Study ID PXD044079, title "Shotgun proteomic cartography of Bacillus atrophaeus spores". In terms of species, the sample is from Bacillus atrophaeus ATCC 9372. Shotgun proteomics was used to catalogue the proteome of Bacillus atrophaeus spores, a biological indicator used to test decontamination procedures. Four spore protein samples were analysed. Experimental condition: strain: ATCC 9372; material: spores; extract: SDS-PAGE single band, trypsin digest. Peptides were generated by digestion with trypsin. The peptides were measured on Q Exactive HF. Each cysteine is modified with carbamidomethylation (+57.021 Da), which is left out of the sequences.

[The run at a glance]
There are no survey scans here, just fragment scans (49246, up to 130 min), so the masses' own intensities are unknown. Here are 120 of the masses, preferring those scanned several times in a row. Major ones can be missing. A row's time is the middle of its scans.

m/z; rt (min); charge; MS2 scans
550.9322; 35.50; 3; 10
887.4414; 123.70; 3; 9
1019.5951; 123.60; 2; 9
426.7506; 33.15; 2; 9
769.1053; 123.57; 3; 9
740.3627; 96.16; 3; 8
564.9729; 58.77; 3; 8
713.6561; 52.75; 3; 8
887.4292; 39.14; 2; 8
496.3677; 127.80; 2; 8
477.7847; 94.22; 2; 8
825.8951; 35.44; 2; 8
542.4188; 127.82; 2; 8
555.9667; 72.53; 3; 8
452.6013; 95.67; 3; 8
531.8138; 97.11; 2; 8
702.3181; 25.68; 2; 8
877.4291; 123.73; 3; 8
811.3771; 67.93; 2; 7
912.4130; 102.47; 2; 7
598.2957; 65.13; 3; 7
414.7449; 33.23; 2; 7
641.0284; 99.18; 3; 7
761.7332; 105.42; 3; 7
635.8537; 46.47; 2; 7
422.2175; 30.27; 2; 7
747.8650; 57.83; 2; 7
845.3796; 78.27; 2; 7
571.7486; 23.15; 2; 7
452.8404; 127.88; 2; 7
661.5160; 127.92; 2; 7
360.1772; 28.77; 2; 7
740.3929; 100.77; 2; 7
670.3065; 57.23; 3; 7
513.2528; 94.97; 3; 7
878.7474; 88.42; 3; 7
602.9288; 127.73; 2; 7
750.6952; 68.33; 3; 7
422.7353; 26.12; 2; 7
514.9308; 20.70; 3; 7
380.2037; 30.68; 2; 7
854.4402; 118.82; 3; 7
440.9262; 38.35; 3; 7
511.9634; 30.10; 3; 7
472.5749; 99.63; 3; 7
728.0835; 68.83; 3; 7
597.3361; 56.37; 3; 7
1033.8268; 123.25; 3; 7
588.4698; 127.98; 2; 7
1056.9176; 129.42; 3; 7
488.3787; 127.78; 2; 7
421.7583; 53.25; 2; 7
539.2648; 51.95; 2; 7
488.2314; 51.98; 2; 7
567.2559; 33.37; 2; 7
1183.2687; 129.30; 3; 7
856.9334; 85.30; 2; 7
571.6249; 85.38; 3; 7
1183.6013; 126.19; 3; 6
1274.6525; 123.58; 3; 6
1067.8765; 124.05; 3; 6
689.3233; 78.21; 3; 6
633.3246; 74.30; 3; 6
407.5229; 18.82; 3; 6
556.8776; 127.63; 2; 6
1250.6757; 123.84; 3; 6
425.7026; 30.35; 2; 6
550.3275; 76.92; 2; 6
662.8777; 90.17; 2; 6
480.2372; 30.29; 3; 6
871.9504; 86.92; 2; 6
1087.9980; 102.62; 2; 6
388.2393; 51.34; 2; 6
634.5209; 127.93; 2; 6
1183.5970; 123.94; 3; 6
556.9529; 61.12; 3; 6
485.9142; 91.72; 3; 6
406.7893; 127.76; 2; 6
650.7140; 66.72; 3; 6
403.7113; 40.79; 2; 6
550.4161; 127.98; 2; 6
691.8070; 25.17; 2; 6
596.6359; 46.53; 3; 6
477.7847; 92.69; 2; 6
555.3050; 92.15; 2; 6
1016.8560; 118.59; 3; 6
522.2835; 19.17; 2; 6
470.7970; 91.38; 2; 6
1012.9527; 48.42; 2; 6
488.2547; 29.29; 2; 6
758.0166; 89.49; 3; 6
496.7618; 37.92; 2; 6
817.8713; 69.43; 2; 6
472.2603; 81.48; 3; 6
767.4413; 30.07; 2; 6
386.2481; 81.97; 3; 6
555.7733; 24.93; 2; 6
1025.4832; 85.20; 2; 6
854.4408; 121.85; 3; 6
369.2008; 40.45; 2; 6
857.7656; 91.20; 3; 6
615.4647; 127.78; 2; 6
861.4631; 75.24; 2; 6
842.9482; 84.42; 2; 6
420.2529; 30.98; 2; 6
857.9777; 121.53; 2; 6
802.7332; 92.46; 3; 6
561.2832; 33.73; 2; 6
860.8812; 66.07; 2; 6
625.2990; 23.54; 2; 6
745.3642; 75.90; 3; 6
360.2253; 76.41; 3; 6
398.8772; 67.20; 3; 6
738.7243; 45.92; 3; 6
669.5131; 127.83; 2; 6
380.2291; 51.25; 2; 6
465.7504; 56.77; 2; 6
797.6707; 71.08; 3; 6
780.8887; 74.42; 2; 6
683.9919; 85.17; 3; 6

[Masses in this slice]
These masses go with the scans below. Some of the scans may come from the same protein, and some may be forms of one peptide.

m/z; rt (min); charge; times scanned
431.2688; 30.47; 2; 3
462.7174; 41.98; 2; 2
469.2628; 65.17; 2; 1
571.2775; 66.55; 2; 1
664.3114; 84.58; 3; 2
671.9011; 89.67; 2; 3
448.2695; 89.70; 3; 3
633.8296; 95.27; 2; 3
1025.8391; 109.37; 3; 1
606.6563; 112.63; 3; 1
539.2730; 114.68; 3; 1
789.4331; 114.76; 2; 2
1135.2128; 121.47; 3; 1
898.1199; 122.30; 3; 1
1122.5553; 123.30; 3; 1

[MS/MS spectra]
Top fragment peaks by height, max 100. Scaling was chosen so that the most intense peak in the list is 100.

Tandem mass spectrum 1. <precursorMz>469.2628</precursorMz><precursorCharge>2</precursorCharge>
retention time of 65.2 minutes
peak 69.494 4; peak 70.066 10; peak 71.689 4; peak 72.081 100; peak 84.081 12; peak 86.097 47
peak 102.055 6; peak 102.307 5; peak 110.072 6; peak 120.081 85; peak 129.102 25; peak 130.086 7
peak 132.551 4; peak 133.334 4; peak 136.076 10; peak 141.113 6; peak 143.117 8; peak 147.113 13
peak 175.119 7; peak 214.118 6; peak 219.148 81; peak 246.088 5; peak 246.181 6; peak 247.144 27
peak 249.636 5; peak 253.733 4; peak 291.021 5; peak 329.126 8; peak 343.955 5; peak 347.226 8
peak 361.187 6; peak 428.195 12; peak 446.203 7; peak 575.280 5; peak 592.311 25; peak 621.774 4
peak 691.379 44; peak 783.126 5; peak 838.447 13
Call: VFVNMTVK
Match probability: 0.99
Runners-up: none found
Source protein: Signal peptidase I (BATR1942_09535, A0ABM5LY92)
Peak annotations: 72.081 -> immonium V; 84.081 -> immonium K-NH3; 120.081 -> immonium F; 129.102 -> y1-H2O+; 130.086 -> y1-NH3+; 147.113 -> y1+; 214.118 -> int VN; 219.148 -> a2+; 246.088 -> int NM; 246.181 -> y2+; 247.144 -> b2+; 347.226 -> y3+; 361.187 -> int FVN; 446.203 -> int VNMT; 575.280 -> y5-NH3+; 592.311 -> y5+; 691.379 -> y6+; 838.447 -> y7+

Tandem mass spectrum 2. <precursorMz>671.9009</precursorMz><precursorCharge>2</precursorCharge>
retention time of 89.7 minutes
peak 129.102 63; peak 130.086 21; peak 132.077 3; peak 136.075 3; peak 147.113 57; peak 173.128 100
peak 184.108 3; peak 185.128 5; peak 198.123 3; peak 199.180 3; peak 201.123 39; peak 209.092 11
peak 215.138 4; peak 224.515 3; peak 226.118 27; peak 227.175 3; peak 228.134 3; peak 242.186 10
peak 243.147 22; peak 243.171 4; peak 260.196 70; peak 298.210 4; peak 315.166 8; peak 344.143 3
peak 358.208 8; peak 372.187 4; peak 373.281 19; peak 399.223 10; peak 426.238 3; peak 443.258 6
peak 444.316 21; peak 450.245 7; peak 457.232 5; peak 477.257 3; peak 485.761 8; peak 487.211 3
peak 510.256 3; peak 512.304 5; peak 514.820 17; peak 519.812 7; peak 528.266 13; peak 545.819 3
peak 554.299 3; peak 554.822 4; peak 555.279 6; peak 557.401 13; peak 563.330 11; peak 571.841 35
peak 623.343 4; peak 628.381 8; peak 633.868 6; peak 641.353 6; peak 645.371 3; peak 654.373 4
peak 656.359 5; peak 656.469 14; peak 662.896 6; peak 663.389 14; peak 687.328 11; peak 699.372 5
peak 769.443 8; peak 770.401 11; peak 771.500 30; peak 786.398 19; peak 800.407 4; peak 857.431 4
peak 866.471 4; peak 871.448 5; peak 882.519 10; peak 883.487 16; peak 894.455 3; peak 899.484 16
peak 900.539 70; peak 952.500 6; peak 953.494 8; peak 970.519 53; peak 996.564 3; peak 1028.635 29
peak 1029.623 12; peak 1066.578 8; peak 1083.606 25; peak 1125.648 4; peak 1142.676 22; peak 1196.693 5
Call: SLNKEDVLAILK
Match probability: 0.99
Runners-up: none found
Source protein: YugJ (BATR1942_13530, A0ABN3ZCA4)
Peak annotations: 129.102 -> y1-H2O+; 130.086 -> y1-NH3+; 147.113 -> y1+; 173.128 -> a2+; 185.128 -> int LA; 199.180 -> int IL-CO; 201.123 -> b2+; 227.175 -> int IL; 228.134 -> int LN; 242.186 -> y2-H2O+; 243.147 -> int NK; 243.171 -> y2-NH3+; 260.196 -> y2+; 298.210 -> int LAI; 315.166 -> b3+; 344.143 -> int EDV; 372.187 -> int NKE; 373.281 -> y3+; 399.223 -> int DVLA; 426.238 -> b4-NH3+; 443.258 -> b4+; 444.316 -> y4+; 450.245 -> b8++; 457.232 -> int EDVL; 485.761 -> b9++; 487.211 -> int NKED; 514.820 -> y9++; 555.279 -> b5-NH3+; 557.401 -> y5+; 563.330 -> y10-NH3++; 571.841 -> y10++; 628.381 -> y11++; 656.469 -> y6+; 662.896 -> parent-H2O++; 663.389 -> parent-NH3++; 687.328 -> b6+; 771.500 -> y7+; 786.398 -> b7+; 899.484 -> b8+; 900.539 -> y8+; 952.500 -> b9-H2O+; 953.494 -> b9-NH3+; 970.519 -> b9+; 1028.635 -> y9+; 1066.578 -> b10-NH3+; 1083.606 -> b10+; 1125.648 -> y10-NH3+; 1142.676 -> y10+; 1196.693 -> b11+

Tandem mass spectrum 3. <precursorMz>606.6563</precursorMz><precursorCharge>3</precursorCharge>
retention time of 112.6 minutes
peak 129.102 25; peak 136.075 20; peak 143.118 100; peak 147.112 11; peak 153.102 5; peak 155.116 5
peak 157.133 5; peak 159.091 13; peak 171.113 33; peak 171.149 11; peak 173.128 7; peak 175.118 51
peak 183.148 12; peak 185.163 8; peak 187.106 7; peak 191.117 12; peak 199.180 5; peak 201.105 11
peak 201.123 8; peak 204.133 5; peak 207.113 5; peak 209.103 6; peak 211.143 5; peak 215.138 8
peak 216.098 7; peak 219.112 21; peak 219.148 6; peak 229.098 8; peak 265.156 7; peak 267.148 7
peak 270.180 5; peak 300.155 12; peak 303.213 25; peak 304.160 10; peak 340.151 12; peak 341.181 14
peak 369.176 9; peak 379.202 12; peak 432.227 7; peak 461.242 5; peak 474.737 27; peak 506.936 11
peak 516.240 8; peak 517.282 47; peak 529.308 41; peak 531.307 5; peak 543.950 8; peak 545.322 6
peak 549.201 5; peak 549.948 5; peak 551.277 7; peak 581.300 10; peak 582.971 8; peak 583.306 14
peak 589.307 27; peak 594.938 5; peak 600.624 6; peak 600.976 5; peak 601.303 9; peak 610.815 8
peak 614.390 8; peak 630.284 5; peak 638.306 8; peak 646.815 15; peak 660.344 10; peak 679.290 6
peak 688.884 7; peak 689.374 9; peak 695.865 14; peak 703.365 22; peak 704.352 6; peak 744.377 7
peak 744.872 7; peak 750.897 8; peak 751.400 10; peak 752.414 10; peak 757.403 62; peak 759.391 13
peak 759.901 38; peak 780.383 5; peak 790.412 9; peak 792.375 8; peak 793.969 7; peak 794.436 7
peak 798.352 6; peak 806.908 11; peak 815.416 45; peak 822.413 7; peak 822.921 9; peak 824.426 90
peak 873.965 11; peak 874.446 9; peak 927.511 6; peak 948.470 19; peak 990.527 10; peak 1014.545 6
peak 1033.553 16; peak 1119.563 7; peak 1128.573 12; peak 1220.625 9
Call: no reliable match

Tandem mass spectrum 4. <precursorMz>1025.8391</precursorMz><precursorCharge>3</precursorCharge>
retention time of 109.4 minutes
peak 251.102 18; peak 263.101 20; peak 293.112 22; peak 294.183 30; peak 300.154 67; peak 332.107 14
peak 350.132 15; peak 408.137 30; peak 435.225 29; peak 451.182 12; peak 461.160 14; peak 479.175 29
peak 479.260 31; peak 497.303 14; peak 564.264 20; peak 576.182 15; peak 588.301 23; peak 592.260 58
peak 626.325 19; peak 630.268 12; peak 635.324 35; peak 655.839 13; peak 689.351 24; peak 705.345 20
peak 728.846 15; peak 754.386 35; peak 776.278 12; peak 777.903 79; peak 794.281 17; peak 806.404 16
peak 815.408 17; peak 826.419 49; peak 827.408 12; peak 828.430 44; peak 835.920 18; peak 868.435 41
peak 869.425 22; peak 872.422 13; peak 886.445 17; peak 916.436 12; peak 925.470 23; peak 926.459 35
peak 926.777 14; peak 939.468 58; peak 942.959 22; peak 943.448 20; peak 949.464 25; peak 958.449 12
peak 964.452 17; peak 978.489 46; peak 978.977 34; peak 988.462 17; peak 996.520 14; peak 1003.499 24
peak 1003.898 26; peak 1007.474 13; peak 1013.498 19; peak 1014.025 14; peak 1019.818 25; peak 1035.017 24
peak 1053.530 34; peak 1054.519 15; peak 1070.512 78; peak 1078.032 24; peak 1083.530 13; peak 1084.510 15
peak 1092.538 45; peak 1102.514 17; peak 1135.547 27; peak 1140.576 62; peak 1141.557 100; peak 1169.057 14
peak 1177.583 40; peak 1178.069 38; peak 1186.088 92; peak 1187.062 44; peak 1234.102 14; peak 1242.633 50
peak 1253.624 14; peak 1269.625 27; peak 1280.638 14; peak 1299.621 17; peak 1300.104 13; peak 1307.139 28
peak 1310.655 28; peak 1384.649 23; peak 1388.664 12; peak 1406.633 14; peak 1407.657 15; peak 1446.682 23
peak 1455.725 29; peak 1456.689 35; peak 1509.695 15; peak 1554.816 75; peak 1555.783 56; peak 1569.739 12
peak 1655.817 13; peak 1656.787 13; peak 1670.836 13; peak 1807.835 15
Call: LADYEITDEKLDTIADKAMANGAFGQFK
Match probability: 0.99
Runners-up: none found
Source protein: YugJ (BATR1942_13530, A0ABN3ZCA4)
Peak annotations: 293.112 -> int YE; 294.183 -> y2+; 300.154 -> b3+; 350.132 -> int ADY; 408.137 -> int DYE; 479.175 -> int ADYE; 479.260 -> y4+; 564.264 -> a5+; 592.260 -> b5+; 626.325 -> y5+; 635.324 -> y12++; 705.345 -> b6+; 754.386 -> y7+; 806.404 -> b7+; 826.419 -> y16-H2O++; 868.435 -> y8+; 939.468 -> y9+; 949.464 -> y18++; 1003.499 -> b18++; 1019.818 -> parent-H2O+++; 1070.512 -> y10+; 1078.032 -> y20++; 1135.547 -> y21++; 1141.557 -> y11+; 1177.583 -> y22-NH3++; 1186.088 -> y22++; 1234.102 -> y23-NH3++; 1242.633 -> y23++; 1269.625 -> y12+; 1307.139 -> y24++; 1384.649 -> y13+; 1388.664 -> y25++; 1455.725 -> y14+; 1456.689 -> b27-NH3++

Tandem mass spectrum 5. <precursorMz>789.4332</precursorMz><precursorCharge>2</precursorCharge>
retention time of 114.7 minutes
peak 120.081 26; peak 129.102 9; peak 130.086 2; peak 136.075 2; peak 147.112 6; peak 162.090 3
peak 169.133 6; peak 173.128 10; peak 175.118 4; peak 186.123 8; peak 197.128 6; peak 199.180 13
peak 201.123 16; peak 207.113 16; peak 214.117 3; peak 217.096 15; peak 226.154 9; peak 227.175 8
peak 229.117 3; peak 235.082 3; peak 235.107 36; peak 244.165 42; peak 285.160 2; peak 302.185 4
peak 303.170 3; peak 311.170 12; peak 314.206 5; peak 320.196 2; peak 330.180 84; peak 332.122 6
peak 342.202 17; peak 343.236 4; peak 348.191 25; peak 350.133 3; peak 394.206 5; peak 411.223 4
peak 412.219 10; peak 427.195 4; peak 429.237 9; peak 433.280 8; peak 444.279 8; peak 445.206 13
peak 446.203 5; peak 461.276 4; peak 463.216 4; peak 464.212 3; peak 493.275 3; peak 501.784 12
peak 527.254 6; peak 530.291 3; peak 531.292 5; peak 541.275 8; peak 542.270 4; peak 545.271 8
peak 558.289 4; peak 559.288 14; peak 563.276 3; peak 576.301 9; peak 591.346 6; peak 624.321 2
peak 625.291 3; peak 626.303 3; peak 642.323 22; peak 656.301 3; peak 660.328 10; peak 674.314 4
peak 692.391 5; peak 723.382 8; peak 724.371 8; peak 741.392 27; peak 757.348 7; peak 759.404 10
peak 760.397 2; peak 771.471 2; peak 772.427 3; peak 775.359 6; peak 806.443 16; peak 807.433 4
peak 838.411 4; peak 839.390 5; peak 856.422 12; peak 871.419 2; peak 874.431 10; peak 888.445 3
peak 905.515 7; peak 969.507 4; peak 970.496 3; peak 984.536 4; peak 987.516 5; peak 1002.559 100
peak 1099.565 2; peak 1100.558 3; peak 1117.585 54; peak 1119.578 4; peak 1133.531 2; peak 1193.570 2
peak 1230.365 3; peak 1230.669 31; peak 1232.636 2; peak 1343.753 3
Call: FSILDPVNTFTVPK
Match probability: 0.99
Runners-up: none found
Source protein: YugJ (BATR1942_13530, A0ABN3ZCA4)
Peak annotations: 120.081 -> immonium F; 129.102 -> y1-H2O+; 130.086 -> y1-NH3+; 147.112 -> y1+; 169.133 -> int PV-CO; 173.128 -> int SI-CO; 186.123 -> int VN-CO; 197.128 -> int PV; 199.180 -> int IL-CO; 201.123 -> int SI; 207.113 -> a2+; 214.117 -> int VN; 217.096 -> b2-H2O+; 226.154 -> y2-H2O+; 227.175 -> int IL; 229.117 -> int LD; 235.107 -> b2+; 244.165 -> y2+; 311.170 -> int PVN; 314.206 -> int SIL; 320.196 -> a3+; 330.180 -> b3-H2O+; 342.202 -> int ILD; 343.236 -> y3+; 348.191 -> b3+; 412.219 -> int PVNT; 429.237 -> int SILD; 433.280 -> a4+; 444.279 -> y4+; 461.276 -> b4+; 464.212 -> int NTFT; 493.275 -> y9-NH3++; 501.784 -> y9++; 558.289 -> b5-H2O+; 559.288 -> y10++; 576.301 -> b5+; 591.346 -> y5+; 692.391 -> y6+; 772.427 -> b7+; 806.443 -> y7+; 905.515 -> y8+; 969.507 -> b9-H2O+; 970.496 -> b9-NH3+; 984.536 -> y9-H2O+; 987.516 -> b9+; 1002.559 -> y9+; 1099.565 -> y10-H2O+; 1100.558 -> y10-NH3+; 1117.585 -> y10+; 1230.669 -> y11+; 1343.753 -> y12+

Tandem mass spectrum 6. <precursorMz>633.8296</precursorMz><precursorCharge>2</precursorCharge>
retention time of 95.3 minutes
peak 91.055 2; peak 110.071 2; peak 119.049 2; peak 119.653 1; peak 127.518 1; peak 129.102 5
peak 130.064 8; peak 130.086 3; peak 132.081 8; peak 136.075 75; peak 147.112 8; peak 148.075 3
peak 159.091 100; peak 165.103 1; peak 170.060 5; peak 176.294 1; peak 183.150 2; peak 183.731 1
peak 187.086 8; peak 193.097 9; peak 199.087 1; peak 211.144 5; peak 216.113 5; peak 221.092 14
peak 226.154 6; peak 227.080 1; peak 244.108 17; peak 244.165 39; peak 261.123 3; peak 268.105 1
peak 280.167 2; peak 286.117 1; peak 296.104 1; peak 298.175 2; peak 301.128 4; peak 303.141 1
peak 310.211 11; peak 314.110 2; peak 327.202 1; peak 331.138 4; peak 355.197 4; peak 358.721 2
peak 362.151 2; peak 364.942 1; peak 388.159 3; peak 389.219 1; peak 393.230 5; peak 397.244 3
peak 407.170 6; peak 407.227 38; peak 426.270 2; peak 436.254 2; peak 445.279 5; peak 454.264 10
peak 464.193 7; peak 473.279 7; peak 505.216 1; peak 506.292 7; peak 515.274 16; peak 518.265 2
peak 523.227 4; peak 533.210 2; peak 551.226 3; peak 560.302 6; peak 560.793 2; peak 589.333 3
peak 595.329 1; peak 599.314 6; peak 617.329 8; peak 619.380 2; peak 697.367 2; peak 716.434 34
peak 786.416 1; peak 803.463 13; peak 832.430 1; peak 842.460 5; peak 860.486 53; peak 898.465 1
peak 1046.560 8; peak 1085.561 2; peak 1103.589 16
Call: YGWGSPLVYPK
Match probability: 0.99
Runners-up: none found
Source protein: YugJ (BATR1942_13530, A0ABN3ZCA4)
Peak annotations: 129.102 -> y1-H2O+; 130.086 -> y1-NH3+; 136.075 -> immonium Y; 147.112 -> y1+; 159.091 -> immonium W; 183.150 -> int PL-CO; 193.097 -> a2+; 211.144 -> int PL; 216.113 -> int GW-CO; 221.092 -> b2+; 226.154 -> y2-H2O+; 244.108 -> int GW; 244.165 -> y2+; 261.123 -> int YP; 280.167 -> int SPL-H2O; 298.175 -> int SPL; 301.128 -> int GWG; 310.211 -> int PLV; 331.138 -> int WGS; 355.197 -> int GSPL; 358.721 -> y6++; 388.159 -> int GWGS; 389.219 -> y3-H2O+; 393.230 -> y7-H2O++; 397.244 -> int SPLV; 407.170 -> b3+; 407.227 -> y3+; 464.193 -> b4+; 506.292 -> y4+; 515.274 -> y9-NH3++; 523.227 -> a5+; 533.210 -> b5-H2O+; 551.226 -> b5+; 619.380 -> y5+; 716.434 -> y6+; 803.463 -> y7+; 860.486 -> y8+; 1046.560 -> y9+; 1085.561 -> y10-H2O+; 1103.589 -> y10+

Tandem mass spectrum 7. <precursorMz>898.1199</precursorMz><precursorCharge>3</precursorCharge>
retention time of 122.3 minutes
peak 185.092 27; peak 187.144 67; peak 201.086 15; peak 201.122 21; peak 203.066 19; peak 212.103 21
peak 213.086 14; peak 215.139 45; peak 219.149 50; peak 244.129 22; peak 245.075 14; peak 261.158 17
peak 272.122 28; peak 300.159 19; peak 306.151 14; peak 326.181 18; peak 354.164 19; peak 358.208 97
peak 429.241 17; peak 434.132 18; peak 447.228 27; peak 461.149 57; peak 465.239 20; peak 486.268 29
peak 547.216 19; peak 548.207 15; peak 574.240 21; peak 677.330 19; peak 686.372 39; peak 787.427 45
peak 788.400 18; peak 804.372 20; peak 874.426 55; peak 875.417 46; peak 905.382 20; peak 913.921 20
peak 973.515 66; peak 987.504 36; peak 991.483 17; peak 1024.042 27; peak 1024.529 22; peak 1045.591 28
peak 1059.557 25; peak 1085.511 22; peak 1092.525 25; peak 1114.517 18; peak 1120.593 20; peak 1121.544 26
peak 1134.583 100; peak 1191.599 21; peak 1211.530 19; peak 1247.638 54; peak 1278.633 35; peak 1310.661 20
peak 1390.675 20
Call: SDEEIALEGIDKLSAFWTSLGAPNK selected as M+1
Match probability: 0.99
Runners-up: none found
Source protein: YugJ (BATR1942_13530, A0ABN3ZCA4)
Peak annotations: 203.066 -> b2+; 244.129 -> y2-NH3+; 261.158 -> y2+; 358.208 -> y3+; 429.241 -> y4+; 461.149 -> b4+; 486.268 -> y5+; 574.240 -> b5+; 686.372 -> y7+; 787.427 -> y8+; 973.515 -> y9+; 1024.042 -> y19++; 1059.557 -> y20++; 1120.593 -> y10+; 1191.599 -> y11+; 1278.633 -> y12+

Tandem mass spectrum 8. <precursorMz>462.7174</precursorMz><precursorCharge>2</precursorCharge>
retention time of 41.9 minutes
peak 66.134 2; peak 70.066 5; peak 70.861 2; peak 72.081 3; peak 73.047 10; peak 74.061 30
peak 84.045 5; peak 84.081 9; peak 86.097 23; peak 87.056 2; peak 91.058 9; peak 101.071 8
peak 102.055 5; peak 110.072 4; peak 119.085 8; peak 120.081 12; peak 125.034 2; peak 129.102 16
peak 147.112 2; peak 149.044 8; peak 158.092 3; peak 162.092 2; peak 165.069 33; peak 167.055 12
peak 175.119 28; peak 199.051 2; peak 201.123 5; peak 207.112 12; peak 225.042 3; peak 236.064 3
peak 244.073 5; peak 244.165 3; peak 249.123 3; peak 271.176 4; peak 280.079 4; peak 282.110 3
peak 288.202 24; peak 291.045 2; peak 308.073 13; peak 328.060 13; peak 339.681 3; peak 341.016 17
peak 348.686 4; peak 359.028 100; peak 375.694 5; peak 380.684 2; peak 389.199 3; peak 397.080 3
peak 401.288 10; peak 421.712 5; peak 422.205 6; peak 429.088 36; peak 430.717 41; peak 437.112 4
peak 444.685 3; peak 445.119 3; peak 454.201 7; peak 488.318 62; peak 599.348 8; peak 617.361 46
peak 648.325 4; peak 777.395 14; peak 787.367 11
Call: M(ox)CESLLR
Match probability: 0.99
Runners-up: none found
Source protein: YugJ (BATR1942_13530, A0ABN3ZCA4)
Peak annotations: 84.045 -> immonium E-H2O; 86.097 -> immonium L/I; 102.055 -> immonium E; 158.092 -> y1-NH3+; 175.119 -> y1+; 244.073 -> b2-CH4SO+; 271.176 -> y2-NH3+; 280.079 -> a2+; 288.202 -> y2+; 308.073 -> b2+; 380.684 -> y6-NH3++; 389.199 -> y6++; 401.288 -> y3+; 430.717 -> parent-CH4SO++; 437.112 -> b3+; 454.201 -> parent-NH3++; 488.318 -> y4+; 599.348 -> y5-H2O+; 617.361 -> y5+; 777.395 -> y6+

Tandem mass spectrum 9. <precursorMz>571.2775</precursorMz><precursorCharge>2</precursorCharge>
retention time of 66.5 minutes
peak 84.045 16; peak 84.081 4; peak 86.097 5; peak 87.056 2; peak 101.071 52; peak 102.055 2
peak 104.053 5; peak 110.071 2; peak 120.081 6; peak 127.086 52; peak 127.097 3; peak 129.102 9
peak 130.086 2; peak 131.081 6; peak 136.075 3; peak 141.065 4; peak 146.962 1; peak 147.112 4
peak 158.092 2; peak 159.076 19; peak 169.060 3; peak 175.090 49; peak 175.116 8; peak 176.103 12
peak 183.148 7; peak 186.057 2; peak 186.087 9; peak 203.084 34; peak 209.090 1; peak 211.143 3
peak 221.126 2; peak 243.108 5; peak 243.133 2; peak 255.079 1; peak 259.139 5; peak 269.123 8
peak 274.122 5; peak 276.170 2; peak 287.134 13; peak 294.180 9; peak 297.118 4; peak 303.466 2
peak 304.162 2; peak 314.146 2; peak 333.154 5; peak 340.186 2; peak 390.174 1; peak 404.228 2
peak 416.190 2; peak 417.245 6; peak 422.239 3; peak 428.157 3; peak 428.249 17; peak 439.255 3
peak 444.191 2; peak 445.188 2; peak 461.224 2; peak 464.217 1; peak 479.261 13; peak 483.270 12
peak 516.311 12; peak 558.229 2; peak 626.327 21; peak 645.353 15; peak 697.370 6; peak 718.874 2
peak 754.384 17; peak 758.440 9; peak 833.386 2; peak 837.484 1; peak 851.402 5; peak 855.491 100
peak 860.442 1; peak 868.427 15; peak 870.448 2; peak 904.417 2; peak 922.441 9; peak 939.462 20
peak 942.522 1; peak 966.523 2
Against scan 4, this peptide measures about 1933.96 Da lighter. The peaks in common include scan 4's y2+, y4+, y5+, y7+, y8+ and y9+.
Call: AMANGAFGQFK
Match probability: 0.99
Runners-up: none found
Source protein: YugJ (BATR1942_13530, A0ABN3ZCA4)
Peak annotations: 84.045 -> immonium Q-NH3; 84.081 -> immonium K-NH3; 87.056 -> immonium N; 101.071 -> immonium Q; 104.053 -> immonium M; 120.081 -> immonium F; 129.102 -> y1-H2O+; 130.086 -> y1-NH3+; 147.112 -> y1+; 175.090 -> a2+; 203.084 -> b2+; 243.108 -> int ANG; 274.122 -> b3+; 276.170 -> y2-H2O+; 294.180 -> y2+; 314.146 -> int ANGA; 333.154 -> int FGQ; 390.174 -> int NGAF; 404.228 -> y3-H2O+; 422.239 -> y3+; 428.157 -> b5-NH3+; 445.188 -> b5+; 479.261 -> y4+; 626.327 -> y5+; 697.370 -> y6+; 754.384 -> y7+; 851.402 -> y8-NH3+; 868.427 -> y8+; 922.441 -> y9-NH3+; 939.462 -> y9+
Further peaks fit a co-eluting peptide: TGQPLEVIER (2+), giving 159.076 -> b2+; 287.134 -> b3+; 304.162 -> y2+; 417.245 -> y3+; 516.311 -> y4+; 645.353 -> y5+; 758.440 -> y6+; 855.491 -> y7+

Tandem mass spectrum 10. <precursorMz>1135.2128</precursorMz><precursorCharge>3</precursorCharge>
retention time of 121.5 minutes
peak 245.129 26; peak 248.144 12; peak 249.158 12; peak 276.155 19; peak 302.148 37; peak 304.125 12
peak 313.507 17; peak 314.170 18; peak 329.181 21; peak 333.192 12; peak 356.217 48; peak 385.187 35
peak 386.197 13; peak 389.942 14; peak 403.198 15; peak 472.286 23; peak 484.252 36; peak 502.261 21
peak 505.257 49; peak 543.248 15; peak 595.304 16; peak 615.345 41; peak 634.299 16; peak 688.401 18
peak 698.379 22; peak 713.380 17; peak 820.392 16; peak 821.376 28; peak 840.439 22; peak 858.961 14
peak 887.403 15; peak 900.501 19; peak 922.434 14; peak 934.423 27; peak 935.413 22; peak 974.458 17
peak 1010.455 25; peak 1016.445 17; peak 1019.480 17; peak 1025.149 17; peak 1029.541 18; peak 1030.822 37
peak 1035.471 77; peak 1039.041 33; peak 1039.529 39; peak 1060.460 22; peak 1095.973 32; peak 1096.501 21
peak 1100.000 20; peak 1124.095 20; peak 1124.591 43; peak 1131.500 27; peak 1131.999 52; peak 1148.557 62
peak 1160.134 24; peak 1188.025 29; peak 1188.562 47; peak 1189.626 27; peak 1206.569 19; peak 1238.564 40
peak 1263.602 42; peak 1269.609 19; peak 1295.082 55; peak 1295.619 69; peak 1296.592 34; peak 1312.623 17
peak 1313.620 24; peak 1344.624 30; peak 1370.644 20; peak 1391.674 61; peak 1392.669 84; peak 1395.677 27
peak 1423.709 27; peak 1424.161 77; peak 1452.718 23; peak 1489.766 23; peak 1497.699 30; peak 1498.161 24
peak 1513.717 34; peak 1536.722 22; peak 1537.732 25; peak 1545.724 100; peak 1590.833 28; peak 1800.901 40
Call: EALPFGTVLTLAATGSEMNAGSVITNWETQEK plus a potassium ion in place of a proton (+37.956 Da), site not determined
Match probability: 0.90
Runners-up: none found
Source protein: YugJ (BATR1942_13530, A0ABN3ZCA4)
Peak annotations: 276.155 -> y2+; 302.148 -> int PFG; 314.170 -> b3+; 329.181 -> int ITN; 386.197 -> y3-H2O+; 403.198 -> int PFGT; 502.261 -> int PFGTV; 505.257 -> y4+; 615.345 -> int PFGTVL; 634.299 -> y5+; 820.392 -> y6+; 934.423 -> y7+; 1029.541 -> b10+; 1030.822 -> y29+++; 1035.471 -> y8+; 1060.460 -> y19++; 1095.973 -> y20++; 1131.500 -> y21++; 1131.999 -> y21++ 13C; 1148.557 -> y9+; 1188.025 -> y22++; 1238.564 -> y23++; 1295.082 -> y24++; 1344.624 -> y25++; 1391.674 -> y12+; 1392.669 -> y12+ 13C; 1536.722 -> y29-H2O++; 1545.724 -> y29++

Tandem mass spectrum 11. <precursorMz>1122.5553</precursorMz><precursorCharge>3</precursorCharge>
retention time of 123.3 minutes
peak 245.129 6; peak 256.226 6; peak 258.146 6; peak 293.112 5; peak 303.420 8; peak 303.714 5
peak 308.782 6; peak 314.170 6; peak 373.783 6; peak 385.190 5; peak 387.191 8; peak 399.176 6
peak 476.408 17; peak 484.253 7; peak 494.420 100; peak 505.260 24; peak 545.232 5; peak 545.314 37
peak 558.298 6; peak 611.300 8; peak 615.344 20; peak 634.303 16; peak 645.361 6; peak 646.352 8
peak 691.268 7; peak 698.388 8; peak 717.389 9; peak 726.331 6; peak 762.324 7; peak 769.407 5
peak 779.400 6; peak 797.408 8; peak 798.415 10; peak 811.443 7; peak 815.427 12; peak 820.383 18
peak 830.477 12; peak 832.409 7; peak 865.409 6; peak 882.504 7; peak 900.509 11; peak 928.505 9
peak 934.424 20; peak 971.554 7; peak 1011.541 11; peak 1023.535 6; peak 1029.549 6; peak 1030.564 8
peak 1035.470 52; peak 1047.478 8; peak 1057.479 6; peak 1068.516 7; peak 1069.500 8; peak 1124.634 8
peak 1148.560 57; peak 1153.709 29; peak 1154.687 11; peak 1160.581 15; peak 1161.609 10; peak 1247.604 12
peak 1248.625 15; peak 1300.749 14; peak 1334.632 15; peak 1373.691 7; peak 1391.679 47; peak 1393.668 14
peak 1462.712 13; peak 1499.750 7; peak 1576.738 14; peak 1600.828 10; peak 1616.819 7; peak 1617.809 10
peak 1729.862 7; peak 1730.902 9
Against scan 10, the neutral mass is about 37.97 Da lighter. Recurring here: scan 10's b10+, y4+, y5+, y6+, y7+, y8+, y9+ and y12+.
Call: EALPFGTVLTLAATGSEMNAGSVITNWETQEK
Match probability: 0.90
Runners-up: none found
Source protein: YugJ (BATR1942_13530, A0ABN3ZCA4)
Peak annotations: 258.146 -> y2-H2O+; 314.170 -> b3+; 387.191 -> y3-NH3+; 505.260 -> y4+; 545.232 -> int WETQ; 558.298 -> b5+; 615.344 -> int PFGTVL; 634.303 -> y5+; 797.408 -> b8-H2O+; 815.427 -> b8+; 820.383 -> y6+; 928.505 -> b9+; 934.424 -> y7+; 1011.541 -> b10-H2O+; 1029.549 -> b10+; 1035.470 -> y8+; 1124.634 -> b11-H2O+; 1148.560 -> y9+; 1247.604 -> y10+; 1391.679 -> y12+; 1462.712 -> y13+; 1576.738 -> y14+

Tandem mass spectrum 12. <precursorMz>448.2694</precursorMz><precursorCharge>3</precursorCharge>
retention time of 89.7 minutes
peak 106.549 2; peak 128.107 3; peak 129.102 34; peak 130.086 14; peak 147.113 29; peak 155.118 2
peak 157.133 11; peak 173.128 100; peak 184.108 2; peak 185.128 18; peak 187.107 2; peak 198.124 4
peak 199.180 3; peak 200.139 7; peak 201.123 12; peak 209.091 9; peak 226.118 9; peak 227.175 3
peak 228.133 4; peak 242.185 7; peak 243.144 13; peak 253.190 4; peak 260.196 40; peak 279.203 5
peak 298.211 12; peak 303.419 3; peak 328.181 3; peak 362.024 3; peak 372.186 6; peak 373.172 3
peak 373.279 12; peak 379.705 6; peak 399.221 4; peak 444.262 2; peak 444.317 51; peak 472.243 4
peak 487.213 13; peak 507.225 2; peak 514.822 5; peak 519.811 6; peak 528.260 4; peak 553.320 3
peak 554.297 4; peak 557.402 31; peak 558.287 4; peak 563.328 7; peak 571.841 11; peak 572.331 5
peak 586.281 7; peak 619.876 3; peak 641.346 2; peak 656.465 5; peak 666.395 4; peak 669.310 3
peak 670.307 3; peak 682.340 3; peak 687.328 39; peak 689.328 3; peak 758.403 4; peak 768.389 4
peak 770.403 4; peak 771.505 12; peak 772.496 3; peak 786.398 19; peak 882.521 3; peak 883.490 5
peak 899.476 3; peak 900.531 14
The same neutral mass as scan 2, at another charge and at about the same time. Shared peaks include that scan's y3+, y4+, y5+, y6+, y7+, y8+, y9++ and y10++.
Call: SLNKEDVLAILK
Match probability: 0.99
Runners-up: none found
Source protein: YugJ (BATR1942_13530, A0ABN3ZCA4)
Peak annotations: 129.102 -> y1-H2O+; 130.086 -> y1-NH3+; 147.113 -> y1+; 157.133 -> int LA-CO; 173.128 -> a2+; 185.128 -> int LA; 199.180 -> int IL-CO; 200.139 -> int LN-CO; 201.123 -> b2+; 227.175 -> int IL; 228.133 -> int LN; 242.185 -> y2-H2O+; 243.144 -> int NK; 260.196 -> y2+; 279.203 -> y5++; 298.211 -> int LAI; 372.186 -> int NKE; 373.172 -> int KED; 373.279 -> y3+; 399.221 -> int DVLA; 444.317 -> y4+; 472.243 -> int KEDV; 487.213 -> int NKED; 514.822 -> y9++; 554.297 -> b5-H2O+; 557.402 -> y5+; 563.328 -> y10-NH3++; 571.841 -> y10++; 619.876 -> y11-NH3++; 656.465 -> y6+; 669.310 -> b6-H2O+; 670.307 -> b6-NH3+; 687.328 -> b6+; 758.403 -> a7+; 768.389 -> b7-H2O+; 771.505 -> y7+; 786.398 -> b7+; 882.521 -> y8-H2O+; 899.476 -> b8+; 900.531 -> y8+

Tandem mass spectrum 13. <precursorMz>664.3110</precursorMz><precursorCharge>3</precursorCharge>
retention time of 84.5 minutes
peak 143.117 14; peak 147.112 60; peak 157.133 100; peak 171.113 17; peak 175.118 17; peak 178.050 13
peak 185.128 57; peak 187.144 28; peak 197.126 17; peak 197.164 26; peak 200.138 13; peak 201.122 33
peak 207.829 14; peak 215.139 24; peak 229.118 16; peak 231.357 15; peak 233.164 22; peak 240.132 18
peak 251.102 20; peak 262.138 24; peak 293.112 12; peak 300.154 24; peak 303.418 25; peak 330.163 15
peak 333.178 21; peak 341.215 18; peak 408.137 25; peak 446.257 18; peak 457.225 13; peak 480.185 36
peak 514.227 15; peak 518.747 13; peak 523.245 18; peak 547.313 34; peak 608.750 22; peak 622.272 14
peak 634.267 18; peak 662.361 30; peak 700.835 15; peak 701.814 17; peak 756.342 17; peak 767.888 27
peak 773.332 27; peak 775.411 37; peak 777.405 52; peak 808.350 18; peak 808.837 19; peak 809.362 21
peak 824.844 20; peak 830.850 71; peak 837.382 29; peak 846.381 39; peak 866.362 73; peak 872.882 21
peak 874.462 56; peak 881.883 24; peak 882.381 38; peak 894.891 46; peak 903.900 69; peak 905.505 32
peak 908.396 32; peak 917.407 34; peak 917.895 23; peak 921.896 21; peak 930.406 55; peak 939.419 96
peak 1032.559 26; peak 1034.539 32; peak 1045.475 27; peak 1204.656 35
Call: LADYEITDEKLDTIADK with a calcium ion in place of two protons (+37.947 Da); the site is not settled
Match probability: 0.90
Runners-up: none found
Source protein: YugJ (BATR1942_13530, A0ABN3ZCA4)
Peak annotations: 147.112 -> y1+; 157.133 -> a2+; 185.128 -> b2+; 262.138 -> y2+; 300.154 -> b3+; 330.163 -> int ITD; 333.178 -> y3+; 446.257 -> y4+; 547.313 -> y5+; 608.750 -> b10++; 756.342 -> y13-NH3++; 773.332 -> b13++; 775.411 -> y7+; 837.382 -> y14-H2O++; 846.381 -> y14++; 894.891 -> y15-H2O++; 903.900 -> y15++; 930.406 -> y16-H2O++; 939.419 -> y16++; 1032.559 -> y9+

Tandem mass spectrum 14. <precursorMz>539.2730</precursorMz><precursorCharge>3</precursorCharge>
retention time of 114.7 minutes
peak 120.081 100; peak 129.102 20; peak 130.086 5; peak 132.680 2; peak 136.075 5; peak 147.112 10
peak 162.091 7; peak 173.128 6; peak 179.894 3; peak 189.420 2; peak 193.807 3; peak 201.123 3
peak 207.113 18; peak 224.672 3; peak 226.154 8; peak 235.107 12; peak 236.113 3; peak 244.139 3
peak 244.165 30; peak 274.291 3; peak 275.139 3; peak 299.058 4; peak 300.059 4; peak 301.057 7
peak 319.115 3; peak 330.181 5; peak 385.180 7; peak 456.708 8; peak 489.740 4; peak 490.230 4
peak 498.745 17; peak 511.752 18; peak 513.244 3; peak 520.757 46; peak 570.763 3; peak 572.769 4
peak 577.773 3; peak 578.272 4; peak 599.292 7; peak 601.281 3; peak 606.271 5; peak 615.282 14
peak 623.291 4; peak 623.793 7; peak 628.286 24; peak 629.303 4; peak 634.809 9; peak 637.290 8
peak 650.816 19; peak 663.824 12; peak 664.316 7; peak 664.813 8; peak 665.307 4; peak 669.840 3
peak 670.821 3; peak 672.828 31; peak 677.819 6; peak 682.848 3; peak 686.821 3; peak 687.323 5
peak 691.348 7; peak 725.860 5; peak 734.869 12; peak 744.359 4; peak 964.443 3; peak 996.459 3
Call: none found

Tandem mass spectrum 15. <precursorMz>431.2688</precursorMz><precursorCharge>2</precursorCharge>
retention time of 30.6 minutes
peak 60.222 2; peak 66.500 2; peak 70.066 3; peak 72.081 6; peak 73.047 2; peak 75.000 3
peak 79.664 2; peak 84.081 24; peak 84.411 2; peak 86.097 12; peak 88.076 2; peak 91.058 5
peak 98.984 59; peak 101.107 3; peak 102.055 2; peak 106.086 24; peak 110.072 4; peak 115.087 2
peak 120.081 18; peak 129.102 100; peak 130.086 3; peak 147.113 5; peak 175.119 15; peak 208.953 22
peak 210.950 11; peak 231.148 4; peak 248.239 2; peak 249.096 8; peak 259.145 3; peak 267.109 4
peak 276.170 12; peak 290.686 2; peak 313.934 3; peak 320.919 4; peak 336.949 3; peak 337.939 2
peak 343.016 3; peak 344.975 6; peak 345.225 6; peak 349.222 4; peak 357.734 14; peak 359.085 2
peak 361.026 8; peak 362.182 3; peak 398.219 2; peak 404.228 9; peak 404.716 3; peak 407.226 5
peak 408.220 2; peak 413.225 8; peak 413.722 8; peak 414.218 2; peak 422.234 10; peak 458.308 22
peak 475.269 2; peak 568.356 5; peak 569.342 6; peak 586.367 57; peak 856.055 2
Call: FKQLAVR
Match probability: 0.99
Runners-up: none found
Source protein: YugJ (BATR1942_13530, A0ABN3ZCA4)
Peak annotations: 72.081 -> immonium V; 84.081 -> immonium K-NH3; 86.097 -> immonium L/I; 101.107 -> immonium K; 120.081 -> immonium F; 175.119 -> y1+; 259.145 -> b2-NH3+; 276.170 -> b2+; 345.225 -> y3+; 349.222 -> y6-NH3++; 357.734 -> y6++; 404.228 -> b3+; 458.308 -> y4+; 569.342 -> y5-NH3+; 586.367 -> y5+

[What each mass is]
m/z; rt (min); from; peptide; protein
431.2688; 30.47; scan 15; FKQLAVR; YugJ (A0ABN3ZCA4)
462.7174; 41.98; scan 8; M(ox)CESLLR; YugJ (A0ABN3ZCA4)
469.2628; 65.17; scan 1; VFVNMTVK; Signal peptidase I (A0ABM5LY92)
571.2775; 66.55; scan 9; AMANGAFGQFK; YugJ (A0ABN3ZCA4)
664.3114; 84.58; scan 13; LADYEITDEKLDTIADK with a calcium ion in place of two protons (+37.947 Da) (unlocalised); YugJ (A0ABN3ZCA4)
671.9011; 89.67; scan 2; SLNKEDVLAILK; YugJ (A0ABN3ZCA4)
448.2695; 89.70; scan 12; SLNKEDVLAILK; YugJ (A0ABN3ZCA4)
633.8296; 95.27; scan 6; YGWGSPLVYPK; YugJ (A0ABN3ZCA4)
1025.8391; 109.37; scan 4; LADYEITDEKLDTIADKAMANGAFGQFK; YugJ (A0ABN3ZCA4)
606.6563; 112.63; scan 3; not assigned; -
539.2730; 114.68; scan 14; not assigned; -
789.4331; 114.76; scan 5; FSILDPVNTFTVPK; YugJ (A0ABN3ZCA4)
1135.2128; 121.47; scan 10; EALPFGTVLTLAATGSEMNAGSVITNWETQEK, carrying a potassium ion in place of a proton (+37.956 Da) at an undetermined site; YugJ (A0ABN3ZCA4)
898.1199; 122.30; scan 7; SDEEIALEGIDKLSAFWTSLGAPNK selected as M+1; YugJ (A0ABN3ZCA4)
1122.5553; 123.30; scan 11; EALPFGTVLTLAATGSEMNAGSVITNWETQEK; YugJ (A0ABN3ZCA4)

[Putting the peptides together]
- Scans 2, 4, 5, 6, 7, 8, 9, 10, 11, 12, 13 and 15: 10 peptides of YugJ (BATR1942_13530, A0ABN3ZCA4). These scans cover residues 129-185, 216-222, 304-310 and 320-384 of its 387 residues.